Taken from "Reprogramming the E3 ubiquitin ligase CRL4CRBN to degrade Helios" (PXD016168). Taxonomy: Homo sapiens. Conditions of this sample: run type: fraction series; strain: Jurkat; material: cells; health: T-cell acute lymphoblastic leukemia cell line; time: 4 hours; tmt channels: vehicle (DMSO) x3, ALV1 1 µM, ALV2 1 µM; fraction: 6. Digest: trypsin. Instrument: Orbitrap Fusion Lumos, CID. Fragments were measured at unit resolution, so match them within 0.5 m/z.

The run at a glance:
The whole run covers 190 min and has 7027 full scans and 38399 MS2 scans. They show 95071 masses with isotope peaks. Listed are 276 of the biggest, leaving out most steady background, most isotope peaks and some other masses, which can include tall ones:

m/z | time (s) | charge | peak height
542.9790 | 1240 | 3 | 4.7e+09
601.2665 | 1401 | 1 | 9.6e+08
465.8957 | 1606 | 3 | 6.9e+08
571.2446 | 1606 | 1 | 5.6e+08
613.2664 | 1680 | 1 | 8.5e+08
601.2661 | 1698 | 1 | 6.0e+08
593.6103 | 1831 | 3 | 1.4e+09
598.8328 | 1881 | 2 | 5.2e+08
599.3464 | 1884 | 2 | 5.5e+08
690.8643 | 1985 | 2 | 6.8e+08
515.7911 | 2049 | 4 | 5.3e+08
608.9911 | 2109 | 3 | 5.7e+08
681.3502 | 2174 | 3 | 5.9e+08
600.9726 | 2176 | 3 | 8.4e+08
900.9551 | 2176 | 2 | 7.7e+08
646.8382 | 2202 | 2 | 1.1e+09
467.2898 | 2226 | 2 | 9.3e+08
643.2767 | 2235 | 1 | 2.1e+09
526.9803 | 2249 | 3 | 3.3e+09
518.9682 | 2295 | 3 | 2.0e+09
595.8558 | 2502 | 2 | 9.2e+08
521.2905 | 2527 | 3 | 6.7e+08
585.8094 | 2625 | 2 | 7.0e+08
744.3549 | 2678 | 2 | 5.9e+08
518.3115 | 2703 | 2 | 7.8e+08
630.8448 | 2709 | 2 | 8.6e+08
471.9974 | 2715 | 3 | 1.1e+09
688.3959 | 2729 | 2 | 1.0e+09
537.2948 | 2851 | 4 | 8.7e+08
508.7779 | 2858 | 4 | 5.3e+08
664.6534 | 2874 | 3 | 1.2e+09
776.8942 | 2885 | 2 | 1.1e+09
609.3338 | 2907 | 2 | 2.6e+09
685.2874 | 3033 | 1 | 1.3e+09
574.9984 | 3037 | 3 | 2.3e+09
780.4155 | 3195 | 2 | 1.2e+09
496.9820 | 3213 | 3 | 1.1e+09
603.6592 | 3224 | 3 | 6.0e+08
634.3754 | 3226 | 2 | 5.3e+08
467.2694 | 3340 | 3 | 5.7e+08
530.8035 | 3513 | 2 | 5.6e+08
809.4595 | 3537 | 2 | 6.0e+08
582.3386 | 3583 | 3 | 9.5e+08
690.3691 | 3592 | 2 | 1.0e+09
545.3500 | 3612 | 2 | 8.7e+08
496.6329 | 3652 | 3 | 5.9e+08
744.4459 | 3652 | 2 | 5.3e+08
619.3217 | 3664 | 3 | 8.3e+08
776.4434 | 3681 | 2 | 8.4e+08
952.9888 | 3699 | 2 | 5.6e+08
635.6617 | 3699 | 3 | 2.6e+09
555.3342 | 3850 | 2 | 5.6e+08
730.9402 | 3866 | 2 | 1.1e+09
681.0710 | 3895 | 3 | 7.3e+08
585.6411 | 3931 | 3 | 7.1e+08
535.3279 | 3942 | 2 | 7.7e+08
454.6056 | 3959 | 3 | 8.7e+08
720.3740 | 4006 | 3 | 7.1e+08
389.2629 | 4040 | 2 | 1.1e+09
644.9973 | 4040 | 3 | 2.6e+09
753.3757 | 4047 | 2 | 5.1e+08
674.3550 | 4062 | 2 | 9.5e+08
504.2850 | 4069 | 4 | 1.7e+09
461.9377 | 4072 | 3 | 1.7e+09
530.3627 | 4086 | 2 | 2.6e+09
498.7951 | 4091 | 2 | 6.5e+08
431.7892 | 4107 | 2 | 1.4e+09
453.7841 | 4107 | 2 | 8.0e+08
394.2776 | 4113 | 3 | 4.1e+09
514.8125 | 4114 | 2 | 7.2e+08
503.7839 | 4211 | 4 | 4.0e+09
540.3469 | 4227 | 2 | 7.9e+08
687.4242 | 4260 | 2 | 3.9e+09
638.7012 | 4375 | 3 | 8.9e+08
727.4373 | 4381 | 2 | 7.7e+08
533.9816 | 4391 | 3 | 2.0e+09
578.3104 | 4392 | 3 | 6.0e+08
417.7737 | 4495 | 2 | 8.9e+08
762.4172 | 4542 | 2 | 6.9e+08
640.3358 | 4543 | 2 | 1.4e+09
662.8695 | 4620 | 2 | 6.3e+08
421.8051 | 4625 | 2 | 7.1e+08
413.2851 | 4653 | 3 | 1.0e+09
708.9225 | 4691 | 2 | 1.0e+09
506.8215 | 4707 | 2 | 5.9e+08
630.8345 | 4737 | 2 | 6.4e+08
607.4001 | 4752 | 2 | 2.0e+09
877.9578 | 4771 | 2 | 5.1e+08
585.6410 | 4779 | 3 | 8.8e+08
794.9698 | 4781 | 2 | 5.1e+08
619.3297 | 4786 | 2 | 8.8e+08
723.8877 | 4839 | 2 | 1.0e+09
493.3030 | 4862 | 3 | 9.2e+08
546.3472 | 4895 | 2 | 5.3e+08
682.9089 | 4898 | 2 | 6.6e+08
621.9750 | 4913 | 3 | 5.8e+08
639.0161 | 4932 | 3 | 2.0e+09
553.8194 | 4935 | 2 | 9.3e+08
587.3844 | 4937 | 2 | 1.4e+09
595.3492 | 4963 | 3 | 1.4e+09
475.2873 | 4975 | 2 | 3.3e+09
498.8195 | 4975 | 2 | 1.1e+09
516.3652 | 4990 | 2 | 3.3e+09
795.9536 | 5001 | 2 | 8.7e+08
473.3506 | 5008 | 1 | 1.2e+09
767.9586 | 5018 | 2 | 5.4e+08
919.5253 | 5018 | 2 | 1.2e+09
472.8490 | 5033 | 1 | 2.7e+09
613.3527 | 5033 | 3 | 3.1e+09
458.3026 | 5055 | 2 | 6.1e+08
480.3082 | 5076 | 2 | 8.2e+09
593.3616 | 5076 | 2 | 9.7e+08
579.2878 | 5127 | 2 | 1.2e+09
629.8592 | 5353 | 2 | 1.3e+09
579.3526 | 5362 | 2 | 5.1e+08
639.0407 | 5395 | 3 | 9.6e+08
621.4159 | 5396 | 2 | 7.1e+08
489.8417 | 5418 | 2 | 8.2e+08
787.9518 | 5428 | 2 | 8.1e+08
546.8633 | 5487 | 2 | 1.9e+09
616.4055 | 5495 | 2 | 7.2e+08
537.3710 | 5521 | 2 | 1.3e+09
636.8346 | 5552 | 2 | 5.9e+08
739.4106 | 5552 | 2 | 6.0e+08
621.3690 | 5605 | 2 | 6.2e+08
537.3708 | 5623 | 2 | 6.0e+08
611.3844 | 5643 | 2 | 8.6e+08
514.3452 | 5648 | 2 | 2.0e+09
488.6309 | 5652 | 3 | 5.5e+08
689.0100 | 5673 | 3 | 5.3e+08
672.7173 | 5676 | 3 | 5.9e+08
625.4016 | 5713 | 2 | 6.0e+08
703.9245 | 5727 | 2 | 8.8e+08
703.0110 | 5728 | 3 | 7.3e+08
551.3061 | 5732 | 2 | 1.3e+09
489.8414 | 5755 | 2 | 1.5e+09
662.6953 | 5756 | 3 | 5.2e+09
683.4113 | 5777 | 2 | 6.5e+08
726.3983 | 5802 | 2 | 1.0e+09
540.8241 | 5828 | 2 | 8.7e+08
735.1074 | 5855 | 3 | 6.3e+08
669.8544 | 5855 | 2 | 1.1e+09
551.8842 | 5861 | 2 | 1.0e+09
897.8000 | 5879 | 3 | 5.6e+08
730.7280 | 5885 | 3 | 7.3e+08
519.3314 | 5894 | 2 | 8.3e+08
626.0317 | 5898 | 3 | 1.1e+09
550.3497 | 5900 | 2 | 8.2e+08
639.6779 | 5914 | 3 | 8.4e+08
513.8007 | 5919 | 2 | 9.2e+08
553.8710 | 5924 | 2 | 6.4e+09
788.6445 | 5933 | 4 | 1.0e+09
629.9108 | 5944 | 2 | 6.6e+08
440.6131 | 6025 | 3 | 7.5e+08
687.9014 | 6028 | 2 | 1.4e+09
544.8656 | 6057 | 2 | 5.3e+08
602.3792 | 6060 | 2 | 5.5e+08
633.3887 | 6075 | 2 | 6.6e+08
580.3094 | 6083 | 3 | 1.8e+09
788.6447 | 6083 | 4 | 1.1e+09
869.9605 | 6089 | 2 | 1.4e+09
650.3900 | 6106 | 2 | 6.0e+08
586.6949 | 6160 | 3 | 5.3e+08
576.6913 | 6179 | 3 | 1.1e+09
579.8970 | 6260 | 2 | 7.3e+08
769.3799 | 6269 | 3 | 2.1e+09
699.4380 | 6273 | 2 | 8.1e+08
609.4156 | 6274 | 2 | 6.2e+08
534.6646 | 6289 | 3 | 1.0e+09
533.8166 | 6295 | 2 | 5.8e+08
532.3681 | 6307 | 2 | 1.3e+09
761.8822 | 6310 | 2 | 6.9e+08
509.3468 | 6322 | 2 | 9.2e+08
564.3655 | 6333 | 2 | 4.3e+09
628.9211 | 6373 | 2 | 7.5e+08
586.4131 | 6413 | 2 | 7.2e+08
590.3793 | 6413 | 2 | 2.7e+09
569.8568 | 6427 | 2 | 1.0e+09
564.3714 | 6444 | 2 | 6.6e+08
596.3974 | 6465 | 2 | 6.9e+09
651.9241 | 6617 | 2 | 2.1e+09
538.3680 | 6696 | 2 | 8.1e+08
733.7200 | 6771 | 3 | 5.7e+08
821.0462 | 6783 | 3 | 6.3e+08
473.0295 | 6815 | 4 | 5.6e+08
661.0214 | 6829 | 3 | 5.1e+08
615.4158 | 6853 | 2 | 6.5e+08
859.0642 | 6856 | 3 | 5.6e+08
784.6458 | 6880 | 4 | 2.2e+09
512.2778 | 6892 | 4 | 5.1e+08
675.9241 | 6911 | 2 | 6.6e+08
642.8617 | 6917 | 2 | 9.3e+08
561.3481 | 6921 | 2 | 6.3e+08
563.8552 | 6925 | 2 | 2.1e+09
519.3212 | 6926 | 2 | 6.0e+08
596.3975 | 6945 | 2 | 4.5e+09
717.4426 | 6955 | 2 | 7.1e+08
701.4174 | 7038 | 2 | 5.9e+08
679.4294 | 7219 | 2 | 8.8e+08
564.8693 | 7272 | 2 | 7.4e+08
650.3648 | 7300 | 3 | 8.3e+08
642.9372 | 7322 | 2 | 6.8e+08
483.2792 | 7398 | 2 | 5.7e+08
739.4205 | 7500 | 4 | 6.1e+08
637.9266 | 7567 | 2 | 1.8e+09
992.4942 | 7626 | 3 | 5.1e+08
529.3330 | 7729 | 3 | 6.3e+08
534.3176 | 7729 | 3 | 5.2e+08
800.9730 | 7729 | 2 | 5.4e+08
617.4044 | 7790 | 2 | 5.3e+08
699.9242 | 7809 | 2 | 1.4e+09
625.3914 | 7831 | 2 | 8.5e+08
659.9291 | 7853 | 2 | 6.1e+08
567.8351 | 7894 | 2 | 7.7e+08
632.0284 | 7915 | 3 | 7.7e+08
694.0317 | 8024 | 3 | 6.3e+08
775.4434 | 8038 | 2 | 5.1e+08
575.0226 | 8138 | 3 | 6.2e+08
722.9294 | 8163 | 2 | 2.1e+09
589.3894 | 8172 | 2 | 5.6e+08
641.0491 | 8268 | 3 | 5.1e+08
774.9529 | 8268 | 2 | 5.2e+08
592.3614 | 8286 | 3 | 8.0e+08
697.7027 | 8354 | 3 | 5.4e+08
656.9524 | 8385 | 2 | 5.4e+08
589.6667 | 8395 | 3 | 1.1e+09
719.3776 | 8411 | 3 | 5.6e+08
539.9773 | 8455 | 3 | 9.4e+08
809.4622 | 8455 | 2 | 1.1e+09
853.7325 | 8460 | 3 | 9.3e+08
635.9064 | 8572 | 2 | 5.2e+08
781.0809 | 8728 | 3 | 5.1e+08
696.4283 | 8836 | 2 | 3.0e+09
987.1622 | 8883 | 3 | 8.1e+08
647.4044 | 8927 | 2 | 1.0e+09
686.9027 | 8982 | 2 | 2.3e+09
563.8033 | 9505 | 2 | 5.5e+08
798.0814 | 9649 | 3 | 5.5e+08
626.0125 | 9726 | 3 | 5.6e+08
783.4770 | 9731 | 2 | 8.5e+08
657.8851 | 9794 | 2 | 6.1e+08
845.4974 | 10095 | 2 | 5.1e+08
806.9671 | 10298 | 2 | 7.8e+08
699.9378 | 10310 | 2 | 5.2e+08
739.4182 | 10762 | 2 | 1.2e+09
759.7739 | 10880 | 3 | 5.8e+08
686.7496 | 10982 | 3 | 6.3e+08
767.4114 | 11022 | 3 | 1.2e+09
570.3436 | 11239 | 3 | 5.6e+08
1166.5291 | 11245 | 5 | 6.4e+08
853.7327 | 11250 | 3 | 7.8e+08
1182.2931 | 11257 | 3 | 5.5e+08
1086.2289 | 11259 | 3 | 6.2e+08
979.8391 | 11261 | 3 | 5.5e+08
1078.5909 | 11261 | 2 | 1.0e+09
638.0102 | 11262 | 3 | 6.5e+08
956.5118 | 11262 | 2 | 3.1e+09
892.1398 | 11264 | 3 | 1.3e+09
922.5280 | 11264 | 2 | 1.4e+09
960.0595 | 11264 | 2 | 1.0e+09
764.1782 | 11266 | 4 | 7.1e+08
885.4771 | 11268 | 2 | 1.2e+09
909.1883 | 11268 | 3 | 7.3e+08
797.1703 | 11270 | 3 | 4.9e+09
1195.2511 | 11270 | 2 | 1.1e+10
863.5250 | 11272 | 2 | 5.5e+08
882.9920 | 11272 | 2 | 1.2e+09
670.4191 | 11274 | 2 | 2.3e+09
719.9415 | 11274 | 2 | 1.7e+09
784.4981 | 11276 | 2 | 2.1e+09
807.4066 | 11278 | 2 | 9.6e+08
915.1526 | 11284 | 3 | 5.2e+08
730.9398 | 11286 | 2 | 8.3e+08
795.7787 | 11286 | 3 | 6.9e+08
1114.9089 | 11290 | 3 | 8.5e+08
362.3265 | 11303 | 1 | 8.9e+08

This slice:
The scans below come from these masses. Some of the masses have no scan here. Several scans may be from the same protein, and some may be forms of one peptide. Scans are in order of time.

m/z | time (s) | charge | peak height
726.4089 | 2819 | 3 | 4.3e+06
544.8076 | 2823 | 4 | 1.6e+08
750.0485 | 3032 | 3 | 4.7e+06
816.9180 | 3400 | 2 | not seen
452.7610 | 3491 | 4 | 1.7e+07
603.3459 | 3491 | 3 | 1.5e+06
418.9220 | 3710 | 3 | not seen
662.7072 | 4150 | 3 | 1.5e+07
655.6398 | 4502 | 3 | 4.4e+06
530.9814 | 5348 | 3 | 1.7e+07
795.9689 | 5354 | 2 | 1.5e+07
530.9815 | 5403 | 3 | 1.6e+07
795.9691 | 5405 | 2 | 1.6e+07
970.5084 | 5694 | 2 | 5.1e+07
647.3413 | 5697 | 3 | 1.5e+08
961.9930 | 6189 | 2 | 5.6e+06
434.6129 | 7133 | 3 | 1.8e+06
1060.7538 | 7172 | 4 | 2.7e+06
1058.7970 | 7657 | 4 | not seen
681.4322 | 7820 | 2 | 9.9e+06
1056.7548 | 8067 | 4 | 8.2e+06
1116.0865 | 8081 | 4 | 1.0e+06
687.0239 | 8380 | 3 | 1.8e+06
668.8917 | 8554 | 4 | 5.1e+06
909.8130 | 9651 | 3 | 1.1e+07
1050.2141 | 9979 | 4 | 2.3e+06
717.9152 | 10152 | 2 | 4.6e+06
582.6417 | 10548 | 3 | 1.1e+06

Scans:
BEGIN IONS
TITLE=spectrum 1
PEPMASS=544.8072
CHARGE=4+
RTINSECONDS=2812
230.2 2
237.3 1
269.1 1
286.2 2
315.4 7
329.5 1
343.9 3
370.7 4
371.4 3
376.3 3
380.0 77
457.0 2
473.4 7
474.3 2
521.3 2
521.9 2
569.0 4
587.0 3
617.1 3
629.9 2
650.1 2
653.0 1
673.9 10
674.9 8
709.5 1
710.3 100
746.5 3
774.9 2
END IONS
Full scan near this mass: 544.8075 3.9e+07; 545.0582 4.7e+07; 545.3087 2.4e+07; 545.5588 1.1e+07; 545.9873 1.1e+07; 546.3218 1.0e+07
Candidate: [TMT6plex]-VK[TMT6plex]PEEMMDERPK[TMT6plex]
ID confidence: 0.99
Peak identities: [(315.4, "y3 2+"), (343.9, "b2 2+"), (376.3, "y1"), (380.0, "y4 2+"), (457.0, "b4 2+"), (473.4, "y2"), (474.3, "y2 13C"), (587.0, "b6 2+"), (617.1, "y11 3+"), (710.3, "b8 2+")]

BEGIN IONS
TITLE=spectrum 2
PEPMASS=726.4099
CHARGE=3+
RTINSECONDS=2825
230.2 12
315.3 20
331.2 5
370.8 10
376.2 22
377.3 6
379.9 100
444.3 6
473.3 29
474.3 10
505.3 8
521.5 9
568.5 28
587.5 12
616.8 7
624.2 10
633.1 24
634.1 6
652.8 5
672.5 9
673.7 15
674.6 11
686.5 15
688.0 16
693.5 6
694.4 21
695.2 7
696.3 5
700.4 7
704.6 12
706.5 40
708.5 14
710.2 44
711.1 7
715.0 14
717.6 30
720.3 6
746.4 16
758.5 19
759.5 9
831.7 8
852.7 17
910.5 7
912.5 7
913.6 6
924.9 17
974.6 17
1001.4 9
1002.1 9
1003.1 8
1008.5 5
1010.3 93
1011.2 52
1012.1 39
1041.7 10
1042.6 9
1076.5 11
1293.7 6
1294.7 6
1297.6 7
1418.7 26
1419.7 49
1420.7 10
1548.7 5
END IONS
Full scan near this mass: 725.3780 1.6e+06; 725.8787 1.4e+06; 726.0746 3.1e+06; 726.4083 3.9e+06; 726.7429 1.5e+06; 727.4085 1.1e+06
Candidate: [TMT6plex]-VK[TMT6plex]PEEMMDERPK[TMT6plex] as its M+1 isotope
ID confidence: 0.99
Peak identities: [(315.3, "y3 2+"), (376.2, "y1"), (377.3, "y1 13C"), (473.3, "y2"), (474.3, "y2 13C"), (521.5, "b5 2+"), (568.5, "y7 2+"), (616.8, "y11 3+"), (633.1, "y8 2+"), (652.8, "b7 2+"), (686.5, "b2"), (710.2, "b8 2+"), (720.3, "precursor-H2O 3+"), (758.5, "y4"), (759.5, "y4 13C"), (852.7, "b10 2+"), (912.5, "b4"), (924.9, "y11 2+"), (1041.7, "b5"), (1418.7, "b8")]

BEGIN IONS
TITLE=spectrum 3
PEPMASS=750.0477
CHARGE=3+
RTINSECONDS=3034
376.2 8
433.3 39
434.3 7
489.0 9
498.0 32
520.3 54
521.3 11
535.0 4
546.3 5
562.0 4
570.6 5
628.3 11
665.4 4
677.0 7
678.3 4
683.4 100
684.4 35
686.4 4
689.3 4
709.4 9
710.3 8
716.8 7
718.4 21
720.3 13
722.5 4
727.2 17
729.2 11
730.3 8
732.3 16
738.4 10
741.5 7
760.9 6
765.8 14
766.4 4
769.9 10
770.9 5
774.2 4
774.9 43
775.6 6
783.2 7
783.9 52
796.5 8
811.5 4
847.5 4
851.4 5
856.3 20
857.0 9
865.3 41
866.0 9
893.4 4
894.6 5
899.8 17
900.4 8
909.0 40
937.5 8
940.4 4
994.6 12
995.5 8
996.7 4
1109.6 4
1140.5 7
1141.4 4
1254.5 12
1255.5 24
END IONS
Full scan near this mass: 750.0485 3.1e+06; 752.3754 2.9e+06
Candidate: THSVNGITEEADPTIYSGK[TMT6plex]
ID confidence: 0.99
Peak identities: [(376.2, "y1"), (433.3, "y2"), (434.3, "y2 13C"), (498.0, "y7 2+"), (520.3, "y3"), (521.3, "y3 13C"), (535.0, "b10 2+"), (665.4, "y4-H2O"), (683.4, "y4"), (684.4, "y4 13C"), (709.4, "b7"), (720.3, "y11 2+"), (727.2, "b14 2+"), (783.9, "b15 2+"), (796.5, "y5"), (865.3, "b16 2+"), (994.6, "y7"), (995.5, "y7 13C"), (1109.6, "y8"), (1254.5, "b12")]

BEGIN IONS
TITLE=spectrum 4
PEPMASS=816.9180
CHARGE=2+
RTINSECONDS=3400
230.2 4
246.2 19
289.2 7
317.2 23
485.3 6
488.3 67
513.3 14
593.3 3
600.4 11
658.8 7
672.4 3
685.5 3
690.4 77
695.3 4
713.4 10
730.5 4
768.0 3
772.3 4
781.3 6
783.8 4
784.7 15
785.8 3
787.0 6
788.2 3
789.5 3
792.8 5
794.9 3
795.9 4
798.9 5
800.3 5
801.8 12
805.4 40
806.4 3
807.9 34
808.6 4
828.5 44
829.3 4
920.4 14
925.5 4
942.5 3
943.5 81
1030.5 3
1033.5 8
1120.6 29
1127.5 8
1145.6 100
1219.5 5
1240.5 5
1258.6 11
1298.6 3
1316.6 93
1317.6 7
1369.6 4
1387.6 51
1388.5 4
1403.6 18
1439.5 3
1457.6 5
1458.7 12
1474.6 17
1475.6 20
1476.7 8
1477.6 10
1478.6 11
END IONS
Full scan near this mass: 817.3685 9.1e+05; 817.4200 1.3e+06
Candidate: [TMT6plex]-SPVSLDDSDIEAR
ID confidence: 0.99
Peak identities: [(246.2, "y2"), (289.2, "a1"), (317.2, "b1"), (485.3, "a3"), (488.3, "y4"), (513.3, "b3"), (600.4, "b4"), (658.8, "y12 2+"), (672.4, "y6-H2O"), (685.5, "a5"), (690.4, "y6"), (695.3, "b5-H2O"), (713.4, "b5"), (805.4, "y7"), (806.4, "y7 13C"), (807.9, "precursor-H2O 2+"), (828.5, "b6"), (829.3, "b6 13C"), (920.4, "y8"), (925.5, "b7-H2O"), (943.5, "b7"), (1030.5, "b8"), (1033.5, "y9"), (1120.6, "y10"), (1127.5, "b9-H2O"), (1145.6, "b9"), (1219.5, "y11"), (1240.5, "b10-H2O"), (1258.6, "b10"), (1298.6, "y12-H2O"), (1316.6, "y12"), (1317.6, "y12 13C"), (1369.6, "b11-H2O"), (1387.6, "b11"), (1388.5, "b11 13C"), (1458.7, "b12")]

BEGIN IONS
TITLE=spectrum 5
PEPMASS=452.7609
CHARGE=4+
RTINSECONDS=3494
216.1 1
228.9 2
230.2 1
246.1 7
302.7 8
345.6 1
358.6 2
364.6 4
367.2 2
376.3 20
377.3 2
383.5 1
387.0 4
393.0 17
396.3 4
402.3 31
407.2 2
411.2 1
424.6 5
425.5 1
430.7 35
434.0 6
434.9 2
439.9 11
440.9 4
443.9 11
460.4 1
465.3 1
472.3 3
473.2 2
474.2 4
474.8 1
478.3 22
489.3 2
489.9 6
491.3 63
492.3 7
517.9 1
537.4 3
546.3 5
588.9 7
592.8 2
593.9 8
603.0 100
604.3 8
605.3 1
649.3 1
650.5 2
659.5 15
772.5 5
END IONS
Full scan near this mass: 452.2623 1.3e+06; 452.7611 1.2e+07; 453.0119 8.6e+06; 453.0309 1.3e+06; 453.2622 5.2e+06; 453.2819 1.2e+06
Candidate: [TMT6plex]-HSGLWHSGLIDK[TMT6plex]
ID confidence: 0.99
Peak identities: [(367.2, "b1"), (376.3, "y1"), (377.3, "y1 13C"), (402.3, "b9 3+"), (439.9, "b10 3+"), (478.3, "b11 3+"), (491.3, "y2"), (492.3, "y2 13C"), (546.3, "b8 2+"), (592.8, "y8 2+"), (593.9, "b9-H2O 2+"), (603.0, "b9 2+"), (604.3, "y3"), (605.3, "y3 13C"), (659.5, "b10 2+")]

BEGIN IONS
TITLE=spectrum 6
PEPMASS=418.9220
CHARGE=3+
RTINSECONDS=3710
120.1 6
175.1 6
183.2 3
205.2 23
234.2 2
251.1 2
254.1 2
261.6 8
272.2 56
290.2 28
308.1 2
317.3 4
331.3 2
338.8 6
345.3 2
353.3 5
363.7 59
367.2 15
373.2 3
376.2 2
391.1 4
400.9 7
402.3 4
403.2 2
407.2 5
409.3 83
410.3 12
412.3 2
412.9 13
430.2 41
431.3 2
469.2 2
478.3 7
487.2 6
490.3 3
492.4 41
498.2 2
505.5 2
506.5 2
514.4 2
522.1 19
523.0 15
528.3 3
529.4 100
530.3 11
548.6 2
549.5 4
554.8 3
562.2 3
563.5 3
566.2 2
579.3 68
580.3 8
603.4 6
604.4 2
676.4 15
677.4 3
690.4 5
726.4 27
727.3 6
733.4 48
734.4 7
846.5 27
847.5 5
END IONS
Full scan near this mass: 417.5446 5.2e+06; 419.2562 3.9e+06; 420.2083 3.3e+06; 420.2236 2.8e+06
Candidate: [TMT6plex]-SIVFGIHPR
ID confidence: 0.99
Peak identities: [(120.1, "immonium F"), (175.1, "y1"), (205.2, "y3 2+"), (261.6, "y4 2+"), (272.2, "y2"), (290.2, "y5 2+"), (317.3, "b1"), (338.8, "b4 2+"), (363.7, "y6 2+"), (367.2, "b5 2+"), (402.3, "a2"), (409.3, "y3"), (410.3, "y3 13C"), (412.3, "b2-H2O"), (412.9, "precursor-H2O 3+"), (430.2, "b2"), (431.3, "b2 13C"), (492.4, "b7 2+"), (529.4, "b3"), (530.3, "b3 13C"), (579.3, "y5"), (580.3, "y5 13C"), (676.4, "b4"), (677.4, "b4 13C"), (726.4, "y6"), (727.3, "y6 13C"), (733.4, "b5"), (734.4, "b5 13C"), (846.5, "b6"), (847.5, "b6 13C")]

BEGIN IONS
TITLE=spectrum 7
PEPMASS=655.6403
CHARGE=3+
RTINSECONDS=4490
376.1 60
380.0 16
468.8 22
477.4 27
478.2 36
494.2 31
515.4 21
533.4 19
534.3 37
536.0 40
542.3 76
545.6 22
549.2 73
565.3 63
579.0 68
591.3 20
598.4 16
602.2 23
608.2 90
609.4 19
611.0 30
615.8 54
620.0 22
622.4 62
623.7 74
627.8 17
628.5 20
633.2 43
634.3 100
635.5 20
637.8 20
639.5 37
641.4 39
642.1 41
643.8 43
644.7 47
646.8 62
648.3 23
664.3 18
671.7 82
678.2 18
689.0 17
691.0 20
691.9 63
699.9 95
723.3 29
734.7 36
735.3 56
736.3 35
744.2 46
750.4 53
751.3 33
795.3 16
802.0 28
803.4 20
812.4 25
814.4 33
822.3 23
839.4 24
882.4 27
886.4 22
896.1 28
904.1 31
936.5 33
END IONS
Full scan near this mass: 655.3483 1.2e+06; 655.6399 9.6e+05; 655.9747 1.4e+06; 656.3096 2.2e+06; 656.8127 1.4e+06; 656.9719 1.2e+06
Candidate: [TMT6plex]-GYTAQGEM[Oxidation]FSVADMGR
ID confidence: 0.99
Peak identities: [(478.2, "y4"), (515.4, "y9 2+"), (533.4, "b3-H2O or b8-H2O 2+"), (542.3, "b8 2+"), (549.2, "y5"), (608.2, "y11 2+"), (615.8, "b9 2+"), (622.4, "b4"), (648.3, "y6"), (735.3, "y7"), (736.3, "y7 13C"), (744.2, "b12 2+"), (750.4, "b5"), (751.3, "b5 13C"), (802.0, "b13 2+"), (882.4, "y8"), (896.1, "b15 2+"), (936.5, "b7")]

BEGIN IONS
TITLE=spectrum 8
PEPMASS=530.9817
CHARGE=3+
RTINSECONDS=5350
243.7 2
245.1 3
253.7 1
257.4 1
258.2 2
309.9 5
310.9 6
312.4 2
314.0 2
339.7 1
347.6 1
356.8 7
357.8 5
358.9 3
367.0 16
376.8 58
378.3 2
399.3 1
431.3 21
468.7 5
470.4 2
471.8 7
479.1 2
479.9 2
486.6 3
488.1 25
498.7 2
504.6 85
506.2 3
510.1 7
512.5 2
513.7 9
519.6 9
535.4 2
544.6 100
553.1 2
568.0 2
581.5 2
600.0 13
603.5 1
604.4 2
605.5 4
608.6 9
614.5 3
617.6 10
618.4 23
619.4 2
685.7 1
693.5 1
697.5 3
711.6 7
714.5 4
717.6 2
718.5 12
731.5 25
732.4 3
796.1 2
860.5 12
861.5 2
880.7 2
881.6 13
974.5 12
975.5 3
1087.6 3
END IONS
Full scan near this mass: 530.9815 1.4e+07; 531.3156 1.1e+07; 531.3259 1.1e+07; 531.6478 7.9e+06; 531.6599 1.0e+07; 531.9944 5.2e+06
Candidate: [TMT6plex]-GALM[Oxidation]LENLQK[TMT6plex]
ID confidence: 0.99
Peak identities: [(488.1, "b7 2+"), (504.6, "y2"), (544.6, "b8 2+"), (608.6, "b9 2+ or y8-H2O 2+"), (617.6, "y3 or y8 2+"), (618.4, "b4"), (619.4, "b4 13C"), (714.5, "y4-NH3"), (731.5, "y4 or b5"), (860.5, "y5 or b6"), (974.5, "b7"), (975.5, "b7 13C"), (1087.6, "b8")]

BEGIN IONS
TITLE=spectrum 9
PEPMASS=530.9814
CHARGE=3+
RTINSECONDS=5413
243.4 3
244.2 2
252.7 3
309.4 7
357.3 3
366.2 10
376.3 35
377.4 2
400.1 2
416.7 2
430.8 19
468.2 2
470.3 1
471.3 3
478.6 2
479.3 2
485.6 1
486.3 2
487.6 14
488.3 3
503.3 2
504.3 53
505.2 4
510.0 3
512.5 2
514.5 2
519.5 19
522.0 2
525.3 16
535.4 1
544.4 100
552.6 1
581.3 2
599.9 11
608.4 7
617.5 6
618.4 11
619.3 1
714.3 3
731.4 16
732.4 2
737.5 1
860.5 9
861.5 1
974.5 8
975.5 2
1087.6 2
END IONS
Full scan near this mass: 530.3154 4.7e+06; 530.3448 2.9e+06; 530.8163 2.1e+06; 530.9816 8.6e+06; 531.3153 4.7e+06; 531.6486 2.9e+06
Same precursor as scan 8. Recurring here: that scan's b4, b7, b8, b8 2+ and y2.
Candidate: [TMT6plex]-GALM[Oxidation]LENLQK[TMT6plex]
ID confidence: 0.99
Peak identities: [(252.7, "y2 2+"), (309.4, "y3 2+"), (366.2, "b5 2+ or y4 2+"), (376.3, "y1"), (377.4, "y1 13C"), (430.8, "y5 2+ or b6 2+"), (471.3, "b3"), (487.6, "y6 2+ or b7 2+"), (504.3, "y2"), (505.2, "y2 13C"), (525.3, "precursor-H2O 3+"), (544.4, "b8 2+"), (618.4, "b4"), (619.3, "b4 13C"), (714.3, "y4-NH3"), (731.4, "y4 or b5"), (860.5, "y5 or b6"), (974.5, "b7"), (975.5, "b7 13C"), (1087.6, "b8")]

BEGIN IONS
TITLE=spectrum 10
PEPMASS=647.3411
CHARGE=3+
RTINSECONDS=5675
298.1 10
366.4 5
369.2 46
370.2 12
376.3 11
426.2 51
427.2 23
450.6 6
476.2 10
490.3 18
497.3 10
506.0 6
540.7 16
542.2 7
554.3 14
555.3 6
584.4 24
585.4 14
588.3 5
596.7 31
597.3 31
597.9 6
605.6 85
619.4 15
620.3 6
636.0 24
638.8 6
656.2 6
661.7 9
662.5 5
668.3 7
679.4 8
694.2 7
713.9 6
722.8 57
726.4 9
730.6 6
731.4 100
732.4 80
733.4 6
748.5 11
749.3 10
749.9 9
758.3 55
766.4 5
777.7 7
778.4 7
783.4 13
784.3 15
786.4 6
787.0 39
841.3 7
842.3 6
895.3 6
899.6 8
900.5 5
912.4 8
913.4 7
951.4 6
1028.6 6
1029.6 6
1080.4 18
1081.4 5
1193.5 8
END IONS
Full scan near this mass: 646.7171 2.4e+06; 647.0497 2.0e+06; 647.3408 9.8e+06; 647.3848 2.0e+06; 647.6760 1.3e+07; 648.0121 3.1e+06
Candidate: [TMT6plex]-QLLFPAEEDNGAGPPR
ID confidence: 0.99
Peak identities: [(369.2, "y3"), (370.2, "y3 13C"), (426.2, "y4"), (497.3, "y5"), (554.3, "y6"), (555.3, "y6 13C"), (584.4, "b3"), (605.6, "y12 2+"), (668.3, "y7"), (722.8, "b11 2+"), (726.4, "y14-H2O 2+"), (731.4, "b4"), (758.3, "b12 2+"), (766.4, "y8-NH3"), (783.4, "y8"), (786.4, "b13 2+"), (895.3, "y9-NH3"), (899.6, "b6"), (900.5, "b6 13C"), (912.4, "y9"), (1028.6, "b7")]

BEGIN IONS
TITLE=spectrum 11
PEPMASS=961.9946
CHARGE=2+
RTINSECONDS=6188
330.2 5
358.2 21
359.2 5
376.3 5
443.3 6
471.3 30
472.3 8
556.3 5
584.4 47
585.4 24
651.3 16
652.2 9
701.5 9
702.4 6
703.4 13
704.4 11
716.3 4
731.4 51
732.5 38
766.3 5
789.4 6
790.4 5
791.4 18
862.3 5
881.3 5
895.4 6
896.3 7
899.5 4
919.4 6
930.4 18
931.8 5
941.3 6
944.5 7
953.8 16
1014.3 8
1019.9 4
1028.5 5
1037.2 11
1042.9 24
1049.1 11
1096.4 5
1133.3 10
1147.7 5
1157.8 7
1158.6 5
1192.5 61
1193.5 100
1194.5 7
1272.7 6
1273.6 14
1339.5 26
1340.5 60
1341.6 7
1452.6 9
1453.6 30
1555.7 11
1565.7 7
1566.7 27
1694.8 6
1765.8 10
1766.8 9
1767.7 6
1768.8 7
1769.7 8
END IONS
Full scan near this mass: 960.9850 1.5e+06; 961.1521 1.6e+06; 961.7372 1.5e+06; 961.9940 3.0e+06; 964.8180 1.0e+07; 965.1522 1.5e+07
Relative to scan 10, this peptide measures about 17.03 Da lighter. Recurring here: scan 10's b3, b4, b6 and b7. Moved by the same mass: that scan's y7 to 651.3, y8 to 766.3, y9 to 895.4.
Candidate: [TMT6plex]-QLLFPAEEDN[Ammonia-loss]GAGPPR
ID confidence: 0.65
Peak identities: [(330.2, "a1"), (358.2, "b1"), (359.2, "b1 13C"), (443.3, "a2"), (471.3, "b2"), (472.3, "b2 13C"), (556.3, "a3"), (584.4, "b3"), (585.4, "b3 13C"), (651.3, "y7"), (703.4, "a4"), (731.4, "b4"), (766.3, "y8"), (895.4, "y9"), (899.5, "b6"), (1028.5, "b7"), (1157.8, "b8"), (1158.6, "b8 13C"), (1192.5, "y12"), (1272.7, "b9"), (1339.5, "y13"), (1452.6, "y14"), (1565.7, "y15")]

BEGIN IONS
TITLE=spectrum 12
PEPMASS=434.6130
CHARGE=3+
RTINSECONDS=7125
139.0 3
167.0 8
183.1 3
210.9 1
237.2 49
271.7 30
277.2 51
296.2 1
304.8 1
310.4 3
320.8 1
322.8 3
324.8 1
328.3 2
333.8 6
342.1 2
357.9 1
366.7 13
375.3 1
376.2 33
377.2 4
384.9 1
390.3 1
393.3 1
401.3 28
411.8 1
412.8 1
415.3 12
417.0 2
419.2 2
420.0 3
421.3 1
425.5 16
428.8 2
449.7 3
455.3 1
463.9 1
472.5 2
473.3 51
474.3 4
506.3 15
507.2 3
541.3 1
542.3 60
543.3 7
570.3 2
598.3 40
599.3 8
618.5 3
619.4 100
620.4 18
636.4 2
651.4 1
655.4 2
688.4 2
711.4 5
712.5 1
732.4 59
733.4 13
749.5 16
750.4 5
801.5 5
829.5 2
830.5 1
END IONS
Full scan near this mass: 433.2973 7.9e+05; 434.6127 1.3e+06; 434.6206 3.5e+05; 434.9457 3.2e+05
Candidate: [TMT6plex]-ELFIPPK[TMT6plex]
ID confidence: 0.98
Peak identities: [(237.2, "y2 2+"), (366.7, "b4 2+"), (376.2, "y1"), (377.2, "y1 13C"), (415.3, "b5 2+"), (428.8, "precursor-H2O 3+"), (473.3, "y2"), (474.3, "y2 13C"), (619.4, "b3"), (620.4, "b3 13C"), (732.4, "b4"), (733.4, "b4 13C"), (829.5, "b5")]

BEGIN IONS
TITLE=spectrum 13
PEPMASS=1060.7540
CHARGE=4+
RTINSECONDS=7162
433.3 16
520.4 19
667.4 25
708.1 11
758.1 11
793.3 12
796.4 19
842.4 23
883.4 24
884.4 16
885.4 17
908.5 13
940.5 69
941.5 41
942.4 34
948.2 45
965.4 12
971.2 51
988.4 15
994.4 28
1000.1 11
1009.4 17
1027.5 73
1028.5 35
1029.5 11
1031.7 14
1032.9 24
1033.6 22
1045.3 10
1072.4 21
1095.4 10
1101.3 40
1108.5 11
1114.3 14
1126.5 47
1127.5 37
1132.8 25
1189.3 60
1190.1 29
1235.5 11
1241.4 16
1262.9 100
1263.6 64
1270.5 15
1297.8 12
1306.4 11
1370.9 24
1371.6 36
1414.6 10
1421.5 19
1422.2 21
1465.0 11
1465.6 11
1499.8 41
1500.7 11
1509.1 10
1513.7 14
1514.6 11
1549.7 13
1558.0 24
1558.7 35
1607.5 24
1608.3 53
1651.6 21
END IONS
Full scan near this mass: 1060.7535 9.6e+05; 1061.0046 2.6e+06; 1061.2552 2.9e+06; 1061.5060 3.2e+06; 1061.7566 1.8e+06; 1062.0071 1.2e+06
Candidate: [TMT6plex]-EQAQQAGLDDEVPHGQESDLFSETSSVVSGSEM[Oxidation]SGK[TMT6plex]
ID confidence: 0.99
Peak identities: [(433.3, "y2"), (520.4, "y3"), (667.4, "y4"), (796.4, "y5"), (883.4, "y6"), (884.4, "y6 13C"), (885.4, "b6"), (940.5, "y7"), (941.5, "y7 13C"), (1009.4, "y8-H2O"), (1027.5, "y8"), (1028.5, "y8 13C"), (1031.7, "b17 2+"), (1108.5, "y9-H2O"), (1126.5, "y9"), (1127.5, "y9 13C"), (1132.8, "b19 2+"), (1189.3, "b20 2+"), (1262.9, "b21 2+"), (1306.4, "b22 2+"), (1370.9, "b23 2+"), (1414.6, "b11"), (1421.5, "b24 2+"), (1465.0, "b25 2+"), (1500.7, "y13"), (1513.7, "b12"), (1514.6, "b12 13C"), (1558.0, "b27 2+"), (1607.5, "b28 2+")]

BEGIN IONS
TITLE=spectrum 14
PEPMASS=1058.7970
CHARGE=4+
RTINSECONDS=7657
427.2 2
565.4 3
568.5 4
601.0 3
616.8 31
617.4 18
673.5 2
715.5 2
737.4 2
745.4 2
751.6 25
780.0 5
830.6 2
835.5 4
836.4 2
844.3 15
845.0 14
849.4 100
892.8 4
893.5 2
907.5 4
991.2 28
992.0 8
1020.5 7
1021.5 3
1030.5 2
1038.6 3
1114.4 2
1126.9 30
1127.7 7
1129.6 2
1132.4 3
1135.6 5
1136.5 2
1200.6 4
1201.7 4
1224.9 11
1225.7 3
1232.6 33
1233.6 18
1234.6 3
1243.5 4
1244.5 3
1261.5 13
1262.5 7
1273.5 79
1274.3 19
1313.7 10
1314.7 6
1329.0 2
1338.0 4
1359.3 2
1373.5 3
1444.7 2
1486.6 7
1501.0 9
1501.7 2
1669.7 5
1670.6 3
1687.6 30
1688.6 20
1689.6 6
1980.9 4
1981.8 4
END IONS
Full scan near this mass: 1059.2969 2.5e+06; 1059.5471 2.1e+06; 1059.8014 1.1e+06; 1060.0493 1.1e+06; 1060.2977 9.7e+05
Candidate: EEEEEEK[TMT6plex]EPEAEPPVPPQVSVEVALPPPAEHEVK[TMT6plex]
ID confidence: 0.90
Peak identities: [(568.5, "y8 2+"), (616.8, "y9 2+"), (673.5, "y10 2+"), (751.6, "y19 3+"), (780.0, "b11 2+"), (844.3, "b12 2+"), (849.4, "y22 3+"), (991.2, "b15 2+ or y26 3+"), (1038.6, "y7"), (1114.4, "b7-H2O"), (1126.9, "y19 2+"), (1132.4, "b7"), (1135.6, "y8"), (1136.5, "y8 13C"), (1201.7, "b19 2+"), (1224.9, "y21 2+"), (1232.6, "y9"), (1233.6, "y9 13C"), (1243.5, "b8-H2O"), (1261.5, "b8"), (1262.5, "b8 13C"), (1273.5, "y22 2+"), (1338.0, "y23 2+"), (1359.3, "b22 2+"), (1373.5, "y24 2+"), (1501.0, "b25 2+"), (1669.7, "b12-H2O"), (1687.6, "b12"), (1688.6, "b12 13C"), (1980.9, "b15"), (1981.8, "b15 13C")]

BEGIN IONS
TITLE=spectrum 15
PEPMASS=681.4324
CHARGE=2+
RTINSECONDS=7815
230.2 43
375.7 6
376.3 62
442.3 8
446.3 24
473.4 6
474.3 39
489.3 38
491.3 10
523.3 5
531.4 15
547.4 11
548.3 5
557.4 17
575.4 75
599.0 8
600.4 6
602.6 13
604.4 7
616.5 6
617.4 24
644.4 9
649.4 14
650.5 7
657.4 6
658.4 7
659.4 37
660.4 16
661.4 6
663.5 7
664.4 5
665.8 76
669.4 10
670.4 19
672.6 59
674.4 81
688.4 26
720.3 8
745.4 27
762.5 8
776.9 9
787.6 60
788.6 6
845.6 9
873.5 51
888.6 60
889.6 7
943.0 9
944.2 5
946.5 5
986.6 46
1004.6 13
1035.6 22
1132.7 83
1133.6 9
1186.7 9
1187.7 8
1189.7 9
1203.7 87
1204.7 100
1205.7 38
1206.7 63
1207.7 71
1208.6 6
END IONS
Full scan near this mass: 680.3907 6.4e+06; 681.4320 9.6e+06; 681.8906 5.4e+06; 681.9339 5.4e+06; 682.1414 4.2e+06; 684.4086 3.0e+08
Candidate: [TMT6plex]-PFTLGQLK[TMT6plex]
ID confidence: 0.99
Peak identities: [(376.3, "y1"), (446.3, "a2"), (474.3, "b2"), (489.3, "y2"), (547.4, "a3"), (557.4, "b3-H2O"), (575.4, "b3"), (600.4, "y3-NH3"), (617.4, "y3"), (657.4, "y4-NH3"), (670.4, "b4-H2O"), (672.6, "precursor-H2O 2+"), (674.4, "y4"), (688.4, "b4"), (745.4, "b5"), (787.6, "y5"), (788.6, "y5 13C"), (845.6, "a6"), (873.5, "b6"), (888.6, "y6"), (889.6, "y6 13C"), (986.6, "b7"), (1035.6, "y7")]

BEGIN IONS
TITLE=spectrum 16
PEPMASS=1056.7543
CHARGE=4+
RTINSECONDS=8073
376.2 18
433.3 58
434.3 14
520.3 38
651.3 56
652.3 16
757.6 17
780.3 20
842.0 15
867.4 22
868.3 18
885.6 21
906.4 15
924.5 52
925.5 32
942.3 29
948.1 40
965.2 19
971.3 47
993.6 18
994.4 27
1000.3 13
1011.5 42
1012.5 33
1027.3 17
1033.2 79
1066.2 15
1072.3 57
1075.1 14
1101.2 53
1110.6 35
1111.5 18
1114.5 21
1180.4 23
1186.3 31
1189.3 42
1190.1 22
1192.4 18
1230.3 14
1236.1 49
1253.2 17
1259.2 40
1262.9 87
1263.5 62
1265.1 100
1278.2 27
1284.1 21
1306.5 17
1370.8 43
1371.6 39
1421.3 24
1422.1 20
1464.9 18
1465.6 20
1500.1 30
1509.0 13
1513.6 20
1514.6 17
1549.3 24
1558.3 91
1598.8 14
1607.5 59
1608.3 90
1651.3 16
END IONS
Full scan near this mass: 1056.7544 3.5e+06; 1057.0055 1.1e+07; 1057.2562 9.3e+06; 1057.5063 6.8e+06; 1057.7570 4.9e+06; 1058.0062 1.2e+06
Compared with scan 13, this peptide measures about 16.00 Da lighter. Shared peaks include scan 13's b21 2+, b22 2+, b23 2+, b24 2+, b25 2+, b28 2+, y2 and y3. Shifted by that mass: scan 13's y4 to 651.3, y5 to 780.3, y6 to 867.4, y7 to 924.5, y8 to 1011.5.
Candidate: [TMT6plex]-EQAQQAGLDDEVPHGQESDLFSETSSVVSGSEMSGK[TMT6plex]
ID confidence: 0.99
Peak identities: [(376.2, "y1"), (433.3, "y2"), (434.3, "y2 13C"), (520.3, "y3"), (651.3, "y4"), (652.3, "y4 13C"), (757.6, "b12 2+"), (780.3, "y5"), (867.4, "y6"), (885.6, "b6"), (906.4, "y7-H2O"), (924.5, "y7"), (925.5, "y7 13C"), (994.4, "y8-NH3"), (1011.5, "y8"), (1012.5, "y8 13C"), (1066.2, "b18-H2O 2+"), (1075.1, "b18 2+"), (1110.6, "y9"), (1111.5, "y9 13C"), (1189.3, "b20 2+"), (1230.3, "y22-H2O 2+"), (1262.9, "b21 2+"), (1306.5, "b22 2+"), (1370.8, "b23 2+"), (1421.3, "b24 2+"), (1464.9, "b25 2+"), (1513.6, "b12"), (1514.6, "b12 13C"), (1607.5, "b28 2+")]

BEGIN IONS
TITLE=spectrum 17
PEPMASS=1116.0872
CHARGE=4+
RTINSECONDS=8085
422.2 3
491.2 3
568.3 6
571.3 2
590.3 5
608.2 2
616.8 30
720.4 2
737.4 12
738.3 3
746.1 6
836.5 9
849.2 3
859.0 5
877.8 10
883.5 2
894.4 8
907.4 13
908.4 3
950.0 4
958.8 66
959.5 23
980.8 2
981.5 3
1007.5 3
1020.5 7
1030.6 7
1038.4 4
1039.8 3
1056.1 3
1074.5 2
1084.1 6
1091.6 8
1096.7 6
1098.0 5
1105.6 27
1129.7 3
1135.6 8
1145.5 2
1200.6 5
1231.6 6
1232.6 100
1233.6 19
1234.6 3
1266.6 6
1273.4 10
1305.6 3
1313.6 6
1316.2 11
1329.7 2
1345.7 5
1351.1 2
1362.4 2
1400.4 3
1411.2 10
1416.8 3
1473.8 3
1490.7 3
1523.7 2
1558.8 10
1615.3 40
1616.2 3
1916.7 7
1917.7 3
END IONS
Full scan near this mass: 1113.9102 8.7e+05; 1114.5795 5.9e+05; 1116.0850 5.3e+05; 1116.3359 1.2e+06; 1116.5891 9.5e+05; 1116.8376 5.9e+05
Against scan 14, the neutral mass is about 229.16 Da heavier. Shared peaks include that scan's y7, y8, y8 2+, y9, y9 2+, y22 2+ and y22 3+. Shifted by that mass, divided by the ion's charge: scan 14's b8 to 1490.7, b11 2+ to 894.4, b12 to 1916.7, b19 2+ to 1316.2, b22 2+ to 1473.8.
Candidate: [TMT6plex]-EEEEEEK[TMT6plex]EPEAEPPVPPQVSVEVALPPPAEHEVK[TMT6plex]
ID confidence: 0.99
Peak identities: [(568.3, "y8 2+"), (616.8, "y9 2+"), (746.1, "b4"), (849.2, "y22 3+"), (859.0, "b10 2+"), (894.4, "b11 2+"), (958.8, "b12 2+ or y25 3+"), (1007.5, "b13 2+"), (1038.4, "y7"), (1056.1, "b14 2+"), (1105.6, "b15 2+"), (1135.6, "y8"), (1232.6, "y9"), (1233.6, "y9 13C"), (1266.6, "b18 2+"), (1273.4, "y22 2+"), (1316.2, "b19 2+"), (1345.7, "y10"), (1416.8, "y11"), (1473.8, "b22 2+"), (1490.7, "b8"), (1558.8, "b24 2+"), (1615.3, "b25 2+"), (1916.7, "b12"), (1917.7, "b12 13C")]

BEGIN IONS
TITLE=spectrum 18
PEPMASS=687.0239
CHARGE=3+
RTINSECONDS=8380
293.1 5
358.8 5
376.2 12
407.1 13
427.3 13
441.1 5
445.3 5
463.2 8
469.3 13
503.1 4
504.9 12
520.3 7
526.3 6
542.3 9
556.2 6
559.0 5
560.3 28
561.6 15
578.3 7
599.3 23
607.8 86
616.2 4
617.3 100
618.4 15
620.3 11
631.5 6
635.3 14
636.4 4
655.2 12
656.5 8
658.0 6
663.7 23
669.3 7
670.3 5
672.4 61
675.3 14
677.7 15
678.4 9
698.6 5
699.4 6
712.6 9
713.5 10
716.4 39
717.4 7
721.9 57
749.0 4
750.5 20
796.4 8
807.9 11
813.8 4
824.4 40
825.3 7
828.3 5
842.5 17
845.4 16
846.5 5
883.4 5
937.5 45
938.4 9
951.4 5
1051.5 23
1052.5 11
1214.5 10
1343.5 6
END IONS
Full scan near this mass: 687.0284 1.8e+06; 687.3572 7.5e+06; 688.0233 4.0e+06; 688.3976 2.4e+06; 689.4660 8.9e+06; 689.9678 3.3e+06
Candidate: none found

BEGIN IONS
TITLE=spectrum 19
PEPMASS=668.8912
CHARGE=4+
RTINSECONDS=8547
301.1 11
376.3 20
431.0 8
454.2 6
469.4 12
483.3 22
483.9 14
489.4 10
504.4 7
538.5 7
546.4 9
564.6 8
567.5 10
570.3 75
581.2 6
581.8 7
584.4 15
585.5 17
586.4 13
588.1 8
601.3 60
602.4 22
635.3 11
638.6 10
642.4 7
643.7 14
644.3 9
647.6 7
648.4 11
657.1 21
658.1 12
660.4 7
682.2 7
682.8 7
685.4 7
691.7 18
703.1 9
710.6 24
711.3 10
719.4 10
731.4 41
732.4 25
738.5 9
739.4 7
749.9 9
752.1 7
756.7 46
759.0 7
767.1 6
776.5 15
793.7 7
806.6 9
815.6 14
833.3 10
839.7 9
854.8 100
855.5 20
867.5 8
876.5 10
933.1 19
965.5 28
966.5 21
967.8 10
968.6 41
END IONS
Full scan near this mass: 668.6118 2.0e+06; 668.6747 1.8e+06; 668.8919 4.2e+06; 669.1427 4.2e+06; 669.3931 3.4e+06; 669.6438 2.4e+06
Candidate: [TMT6plex]-QLLFPHPVNQVTFLAHPQK[TMT6plex]
ID confidence: 0.99
Peak identities: [(376.3, "y1"), (454.2, "b2-NH3"), (483.3, "b6 2+"), (504.4, "y2"), (570.3, "y13 3+"), (584.4, "b3"), (601.3, "y3"), (602.4, "y3 13C"), (635.3, "y9 2+"), (638.6, "b9 2+"), (731.4, "b4"), (732.4, "b4 13C"), (738.5, "y4"), (752.1, "b11 2+"), (756.7, "y11 2+"), (854.8, "y13 2+"), (876.5, "b13 2+"), (965.5, "b6"), (966.5, "b6 13C")]

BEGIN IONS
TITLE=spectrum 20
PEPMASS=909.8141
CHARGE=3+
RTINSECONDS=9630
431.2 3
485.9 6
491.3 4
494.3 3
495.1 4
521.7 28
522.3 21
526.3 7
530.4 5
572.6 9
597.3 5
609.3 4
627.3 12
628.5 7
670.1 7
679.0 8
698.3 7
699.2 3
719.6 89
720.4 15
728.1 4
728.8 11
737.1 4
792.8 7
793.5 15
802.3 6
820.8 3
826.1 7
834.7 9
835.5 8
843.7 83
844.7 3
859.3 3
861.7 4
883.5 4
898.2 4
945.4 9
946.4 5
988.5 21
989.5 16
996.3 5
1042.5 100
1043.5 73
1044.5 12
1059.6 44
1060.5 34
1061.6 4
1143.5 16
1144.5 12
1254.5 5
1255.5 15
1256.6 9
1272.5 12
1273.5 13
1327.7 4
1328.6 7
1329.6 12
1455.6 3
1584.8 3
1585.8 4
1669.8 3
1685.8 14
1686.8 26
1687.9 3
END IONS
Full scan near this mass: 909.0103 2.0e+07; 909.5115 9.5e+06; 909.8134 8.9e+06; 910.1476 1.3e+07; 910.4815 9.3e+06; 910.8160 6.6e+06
Candidate: [TMT6plex]-LAEC[Carbamidomethyl]VSVAPVTVETPPEPGATAFR
ID confidence: 0.90
Peak identities: [(494.3, "y4"), (521.7, "y10 2+"), (572.6, "y11 2+"), (719.6, "b12-H2O 2+"), (728.8, "b12 2+ or y14-NH3 2+"), (737.1, "y14 2+"), (802.3, "b5"), (826.1, "y16-H2O 2+"), (834.7, "b14-H2O 2+ or y16 2+"), (843.7, "b14 2+"), (945.4, "y9"), (946.4, "y9 13C"), (988.5, "b7"), (989.5, "b7 13C"), (1042.5, "y10"), (1043.5, "y10 13C"), (1059.6, "b8"), (1060.5, "b8 13C"), (1143.5, "y11"), (1144.5, "y11 13C"), (1254.5, "y12-H2O"), (1255.5, "y12-NH3 or b10"), (1272.5, "y12"), (1584.8, "b13"), (1585.8, "b13 13C"), (1685.8, "b14")]

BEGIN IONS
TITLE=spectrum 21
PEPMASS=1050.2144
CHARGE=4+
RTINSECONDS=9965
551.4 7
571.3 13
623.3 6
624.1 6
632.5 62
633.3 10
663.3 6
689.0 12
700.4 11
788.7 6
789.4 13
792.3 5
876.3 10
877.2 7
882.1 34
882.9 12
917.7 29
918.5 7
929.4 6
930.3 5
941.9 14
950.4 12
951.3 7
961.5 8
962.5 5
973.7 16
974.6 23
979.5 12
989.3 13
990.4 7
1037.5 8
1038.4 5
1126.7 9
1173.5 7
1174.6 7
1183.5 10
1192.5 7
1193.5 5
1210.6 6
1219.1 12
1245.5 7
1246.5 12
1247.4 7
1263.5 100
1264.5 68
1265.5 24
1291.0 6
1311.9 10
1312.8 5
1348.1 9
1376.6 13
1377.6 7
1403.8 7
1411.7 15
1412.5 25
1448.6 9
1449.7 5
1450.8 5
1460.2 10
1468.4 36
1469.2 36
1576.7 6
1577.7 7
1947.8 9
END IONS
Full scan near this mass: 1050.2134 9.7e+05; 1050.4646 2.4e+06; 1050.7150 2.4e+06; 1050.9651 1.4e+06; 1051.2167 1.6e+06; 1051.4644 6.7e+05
Candidate: [TMT6plex]-DLIETC[Carbamidomethyl]C[Carbamidomethyl]AAGQQWAIDNDEC[Carbamidomethyl]LEIPESGTEDNVC[Carbamidomethyl]R
ID confidence: 0.90
Peak identities: [(571.3, "b3"), (632.5, "y11 2+ or b9 2+"), (663.3, "y5"), (689.0, "y12 2+"), (700.4, "b4"), (792.3, "y6"), (876.3, "y7-NH3"), (877.2, "y7-NH3 13C"), (882.1, "b13 2+"), (950.4, "y8"), (951.3, "y8 13C"), (961.5, "b6"), (962.5, "b6 13C"), (1037.5, "y9"), (1038.4, "y9 13C"), (1126.7, "y19 2+"), (1192.5, "b8"), (1193.5, "b8 13C"), (1210.6, "b19 2+"), (1246.5, "y11-NH3"), (1247.4, "y11-NH3 13C"), (1263.5, "y11 or b9"), (1291.0, "b20 2+"), (1311.9, "y22 2+"), (1376.6, "y12"), (1377.6, "y12 13C"), (1411.7, "b22 2+"), (1448.6, "b11"), (1449.7, "b11 13C"), (1468.4, "b23 2+ or y25 2+"), (1576.7, "b12"), (1577.7, "b12 13C")]

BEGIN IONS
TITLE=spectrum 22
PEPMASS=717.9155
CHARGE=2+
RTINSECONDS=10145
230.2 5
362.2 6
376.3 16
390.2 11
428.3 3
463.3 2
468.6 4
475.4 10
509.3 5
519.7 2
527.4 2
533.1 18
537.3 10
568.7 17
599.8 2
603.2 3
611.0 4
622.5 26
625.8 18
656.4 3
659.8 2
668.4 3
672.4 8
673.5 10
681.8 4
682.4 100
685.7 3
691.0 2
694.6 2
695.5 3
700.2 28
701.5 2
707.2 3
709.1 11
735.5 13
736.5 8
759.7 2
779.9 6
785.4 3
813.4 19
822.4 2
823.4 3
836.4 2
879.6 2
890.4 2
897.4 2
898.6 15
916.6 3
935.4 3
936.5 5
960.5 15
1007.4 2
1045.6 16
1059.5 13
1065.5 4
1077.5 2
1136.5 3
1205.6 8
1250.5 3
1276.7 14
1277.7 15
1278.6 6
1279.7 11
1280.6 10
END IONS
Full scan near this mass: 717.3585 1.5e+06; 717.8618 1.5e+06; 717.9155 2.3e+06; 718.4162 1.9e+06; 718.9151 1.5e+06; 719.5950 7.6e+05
Candidate: [TMT6plex]-C[Carbamidomethyl]FYIFVK[TMT6plex]
ID confidence: 0.99
Peak identities: [(362.2, "a1"), (376.3, "y1"), (390.2, "b1"), (475.4, "y2"), (509.3, "a2"), (537.3, "b2"), (622.5, "y3"), (672.4, "a3"), (682.4, "b3-H2O"), (700.2, "b3"), (709.1, "precursor-H2O 2+"), (735.5, "y4"), (736.5, "y4 13C"), (785.4, "a4"), (813.4, "b4"), (898.6, "y5"), (960.5, "b5"), (1045.6, "y6"), (1059.5, "b6")]

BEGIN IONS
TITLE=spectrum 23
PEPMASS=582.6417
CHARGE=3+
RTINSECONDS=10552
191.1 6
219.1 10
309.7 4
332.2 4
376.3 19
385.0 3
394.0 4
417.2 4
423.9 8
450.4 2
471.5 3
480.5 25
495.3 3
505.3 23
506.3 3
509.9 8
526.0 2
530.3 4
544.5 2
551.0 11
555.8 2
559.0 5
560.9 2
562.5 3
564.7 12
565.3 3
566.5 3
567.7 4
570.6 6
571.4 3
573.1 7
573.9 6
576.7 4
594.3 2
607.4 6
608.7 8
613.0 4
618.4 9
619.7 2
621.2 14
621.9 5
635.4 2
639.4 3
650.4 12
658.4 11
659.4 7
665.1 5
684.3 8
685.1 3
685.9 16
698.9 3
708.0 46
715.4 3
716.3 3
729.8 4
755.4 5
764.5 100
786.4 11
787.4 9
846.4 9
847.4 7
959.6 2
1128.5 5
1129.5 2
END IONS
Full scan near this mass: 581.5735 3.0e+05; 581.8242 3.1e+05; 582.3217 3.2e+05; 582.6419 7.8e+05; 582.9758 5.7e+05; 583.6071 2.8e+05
Candidate: AFLDFYHSFLEK[TMT6plex]
ID confidence: 0.99
Peak identities: [(191.1, "a2"), (219.1, "b2"), (332.2, "b3"), (376.3, "y1"), (495.3, "y6 2+"), (505.3, "y2"), (506.3, "y2 13C"), (564.7, "b9 2+"), (594.3, "b5"), (618.4, "y3"), (621.2, "b10 2+"), (650.4, "y8 2+"), (685.9, "b11 2+"), (708.0, "y9 2+"), (764.5, "y10 2+"), (1128.5, "b9"), (1129.5, "b9 13C")]

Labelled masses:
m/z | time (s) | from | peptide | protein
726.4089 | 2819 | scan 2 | [TMT6plex]-VK[TMT6plex]PEEMMDERPK[TMT6plex] as its M+1 isotope | ACIN1
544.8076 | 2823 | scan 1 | [TMT6plex]-VK[TMT6plex]PEEMMDERPK[TMT6plex] | ACIN1
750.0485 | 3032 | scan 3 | THSVNGITEEADPTIYSGK[TMT6plex] | CSDE1
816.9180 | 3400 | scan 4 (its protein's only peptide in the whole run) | [TMT6plex]-SPVSLDDSDIEAR | CEP112 (rests on one peptide)
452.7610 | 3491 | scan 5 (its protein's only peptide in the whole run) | [TMT6plex]-HSGLWHSGLIDK[TMT6plex] | TOR1B (rests on one peptide)
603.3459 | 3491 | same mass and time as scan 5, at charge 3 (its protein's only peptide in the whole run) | [TMT6plex]-HSGLWHSGLIDK[TMT6plex] | TOR1B (rests on one peptide)
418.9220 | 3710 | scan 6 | [TMT6plex]-SIVFGIHPR | SLFN11 (or a close relative)
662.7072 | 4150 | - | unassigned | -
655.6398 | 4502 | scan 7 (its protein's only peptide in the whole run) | [TMT6plex]-GYTAQGEM[Oxidation]FSVADMGR | ACTMAP (rests on one peptide)
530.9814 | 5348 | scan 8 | [TMT6plex]-GALM[Oxidation]LENLQK[TMT6plex] | ACIN1
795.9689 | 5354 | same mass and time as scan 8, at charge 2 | [TMT6plex]-GALM[Oxidation]LENLQK[TMT6plex] | ACIN1
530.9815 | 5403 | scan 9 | [TMT6plex]-GALM[Oxidation]LENLQK[TMT6plex] | ACIN1
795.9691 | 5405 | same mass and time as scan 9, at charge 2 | [TMT6plex]-GALM[Oxidation]LENLQK[TMT6plex] | ACIN1
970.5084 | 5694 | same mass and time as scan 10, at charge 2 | [TMT6plex]-QLLFPAEEDNGAGPPR | ARHGEF1
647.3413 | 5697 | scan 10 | [TMT6plex]-QLLFPAEEDNGAGPPR | ARHGEF1
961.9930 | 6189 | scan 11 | [TMT6plex]-QLLFPAEEDN[Ammonia-loss]GAGPPR (uncertain) | ARHGEF1, if the peptide is right
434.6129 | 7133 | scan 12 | [TMT6plex]-ELFIPPK[TMT6plex] | ELP1
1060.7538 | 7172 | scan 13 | [TMT6plex]-EQAQQAGLDDEVPHGQESDLFSETSSVVSGSEM[Oxidation]SGK[TMT6plex] | ELP1
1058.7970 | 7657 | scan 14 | EEEEEEK[TMT6plex]EPEAEPPVPPQVSVEVALPPPAEHEVK[TMT6plex] | ACIN1
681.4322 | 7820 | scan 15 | [TMT6plex]-PFTLGQLK[TMT6plex] | ACIN1
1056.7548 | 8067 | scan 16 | [TMT6plex]-EQAQQAGLDDEVPHGQESDLFSETSSVVSGSEMSGK[TMT6plex] | ELP1
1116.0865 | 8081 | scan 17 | [TMT6plex]-EEEEEEK[TMT6plex]EPEAEPPVPPQVSVEVALPPPAEHEVK[TMT6plex] | ACIN1
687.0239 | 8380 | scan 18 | unassigned | -
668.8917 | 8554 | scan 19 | [TMT6plex]-QLLFPHPVNQVTFLAHPQK[TMT6plex] | ELP1
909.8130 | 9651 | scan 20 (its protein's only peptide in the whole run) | [TMT6plex]-LAEC[Carbamidomethyl]VSVAPVTVETPPEPGATAFR | DOK1 (rests on one peptide)
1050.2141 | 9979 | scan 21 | [TMT6plex]-DLIETC[Carbamidomethyl]C[Carbamidomethyl]AAGQQWAIDNDEC[Carbamidomethyl]LEIPESGTEDNVC[Carbamidomethyl]R | FBLN2
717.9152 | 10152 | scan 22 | [TMT6plex]-C[Carbamidomethyl]FYIFVK[TMT6plex] | SLFN11 (or a close relative)
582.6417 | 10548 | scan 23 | AFLDFYHSFLEK[TMT6plex] | ARHGEF1

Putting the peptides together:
- Scans 1, 2, 8, 9, 14, 15 and 17: 4 peptides of Apoptotic chromatin condensation inducer in the nucleus (ACIN1, Q9UKV3). These scans cover residues 104-113, 314-325, 936-969 and 1022-1029 of its 1341 residues.
- Scans 6 and 22: 2 peptides of Schlafen family member 11 (SLFN11, Q7Z7L1). These scans cover residues 102-108 and 863-871 of its 901 residues. Each could also come from a close relative.
- Scans 10 and 23: 2 peptides of Rho guanine nucleotide exchange factor 1 (ARHGEF1, Q92888). These scans cover residues 95-106 and 836-851 of its 912 residues. Scan 11 may belong here too.
- Scans 12, 13, 16 and 19: 3 peptides of Elongator complex protein 1 (ELP1, O95163). These scans cover residues 417-435, 1146-1181 and 1313-1319 of its 1332 residues.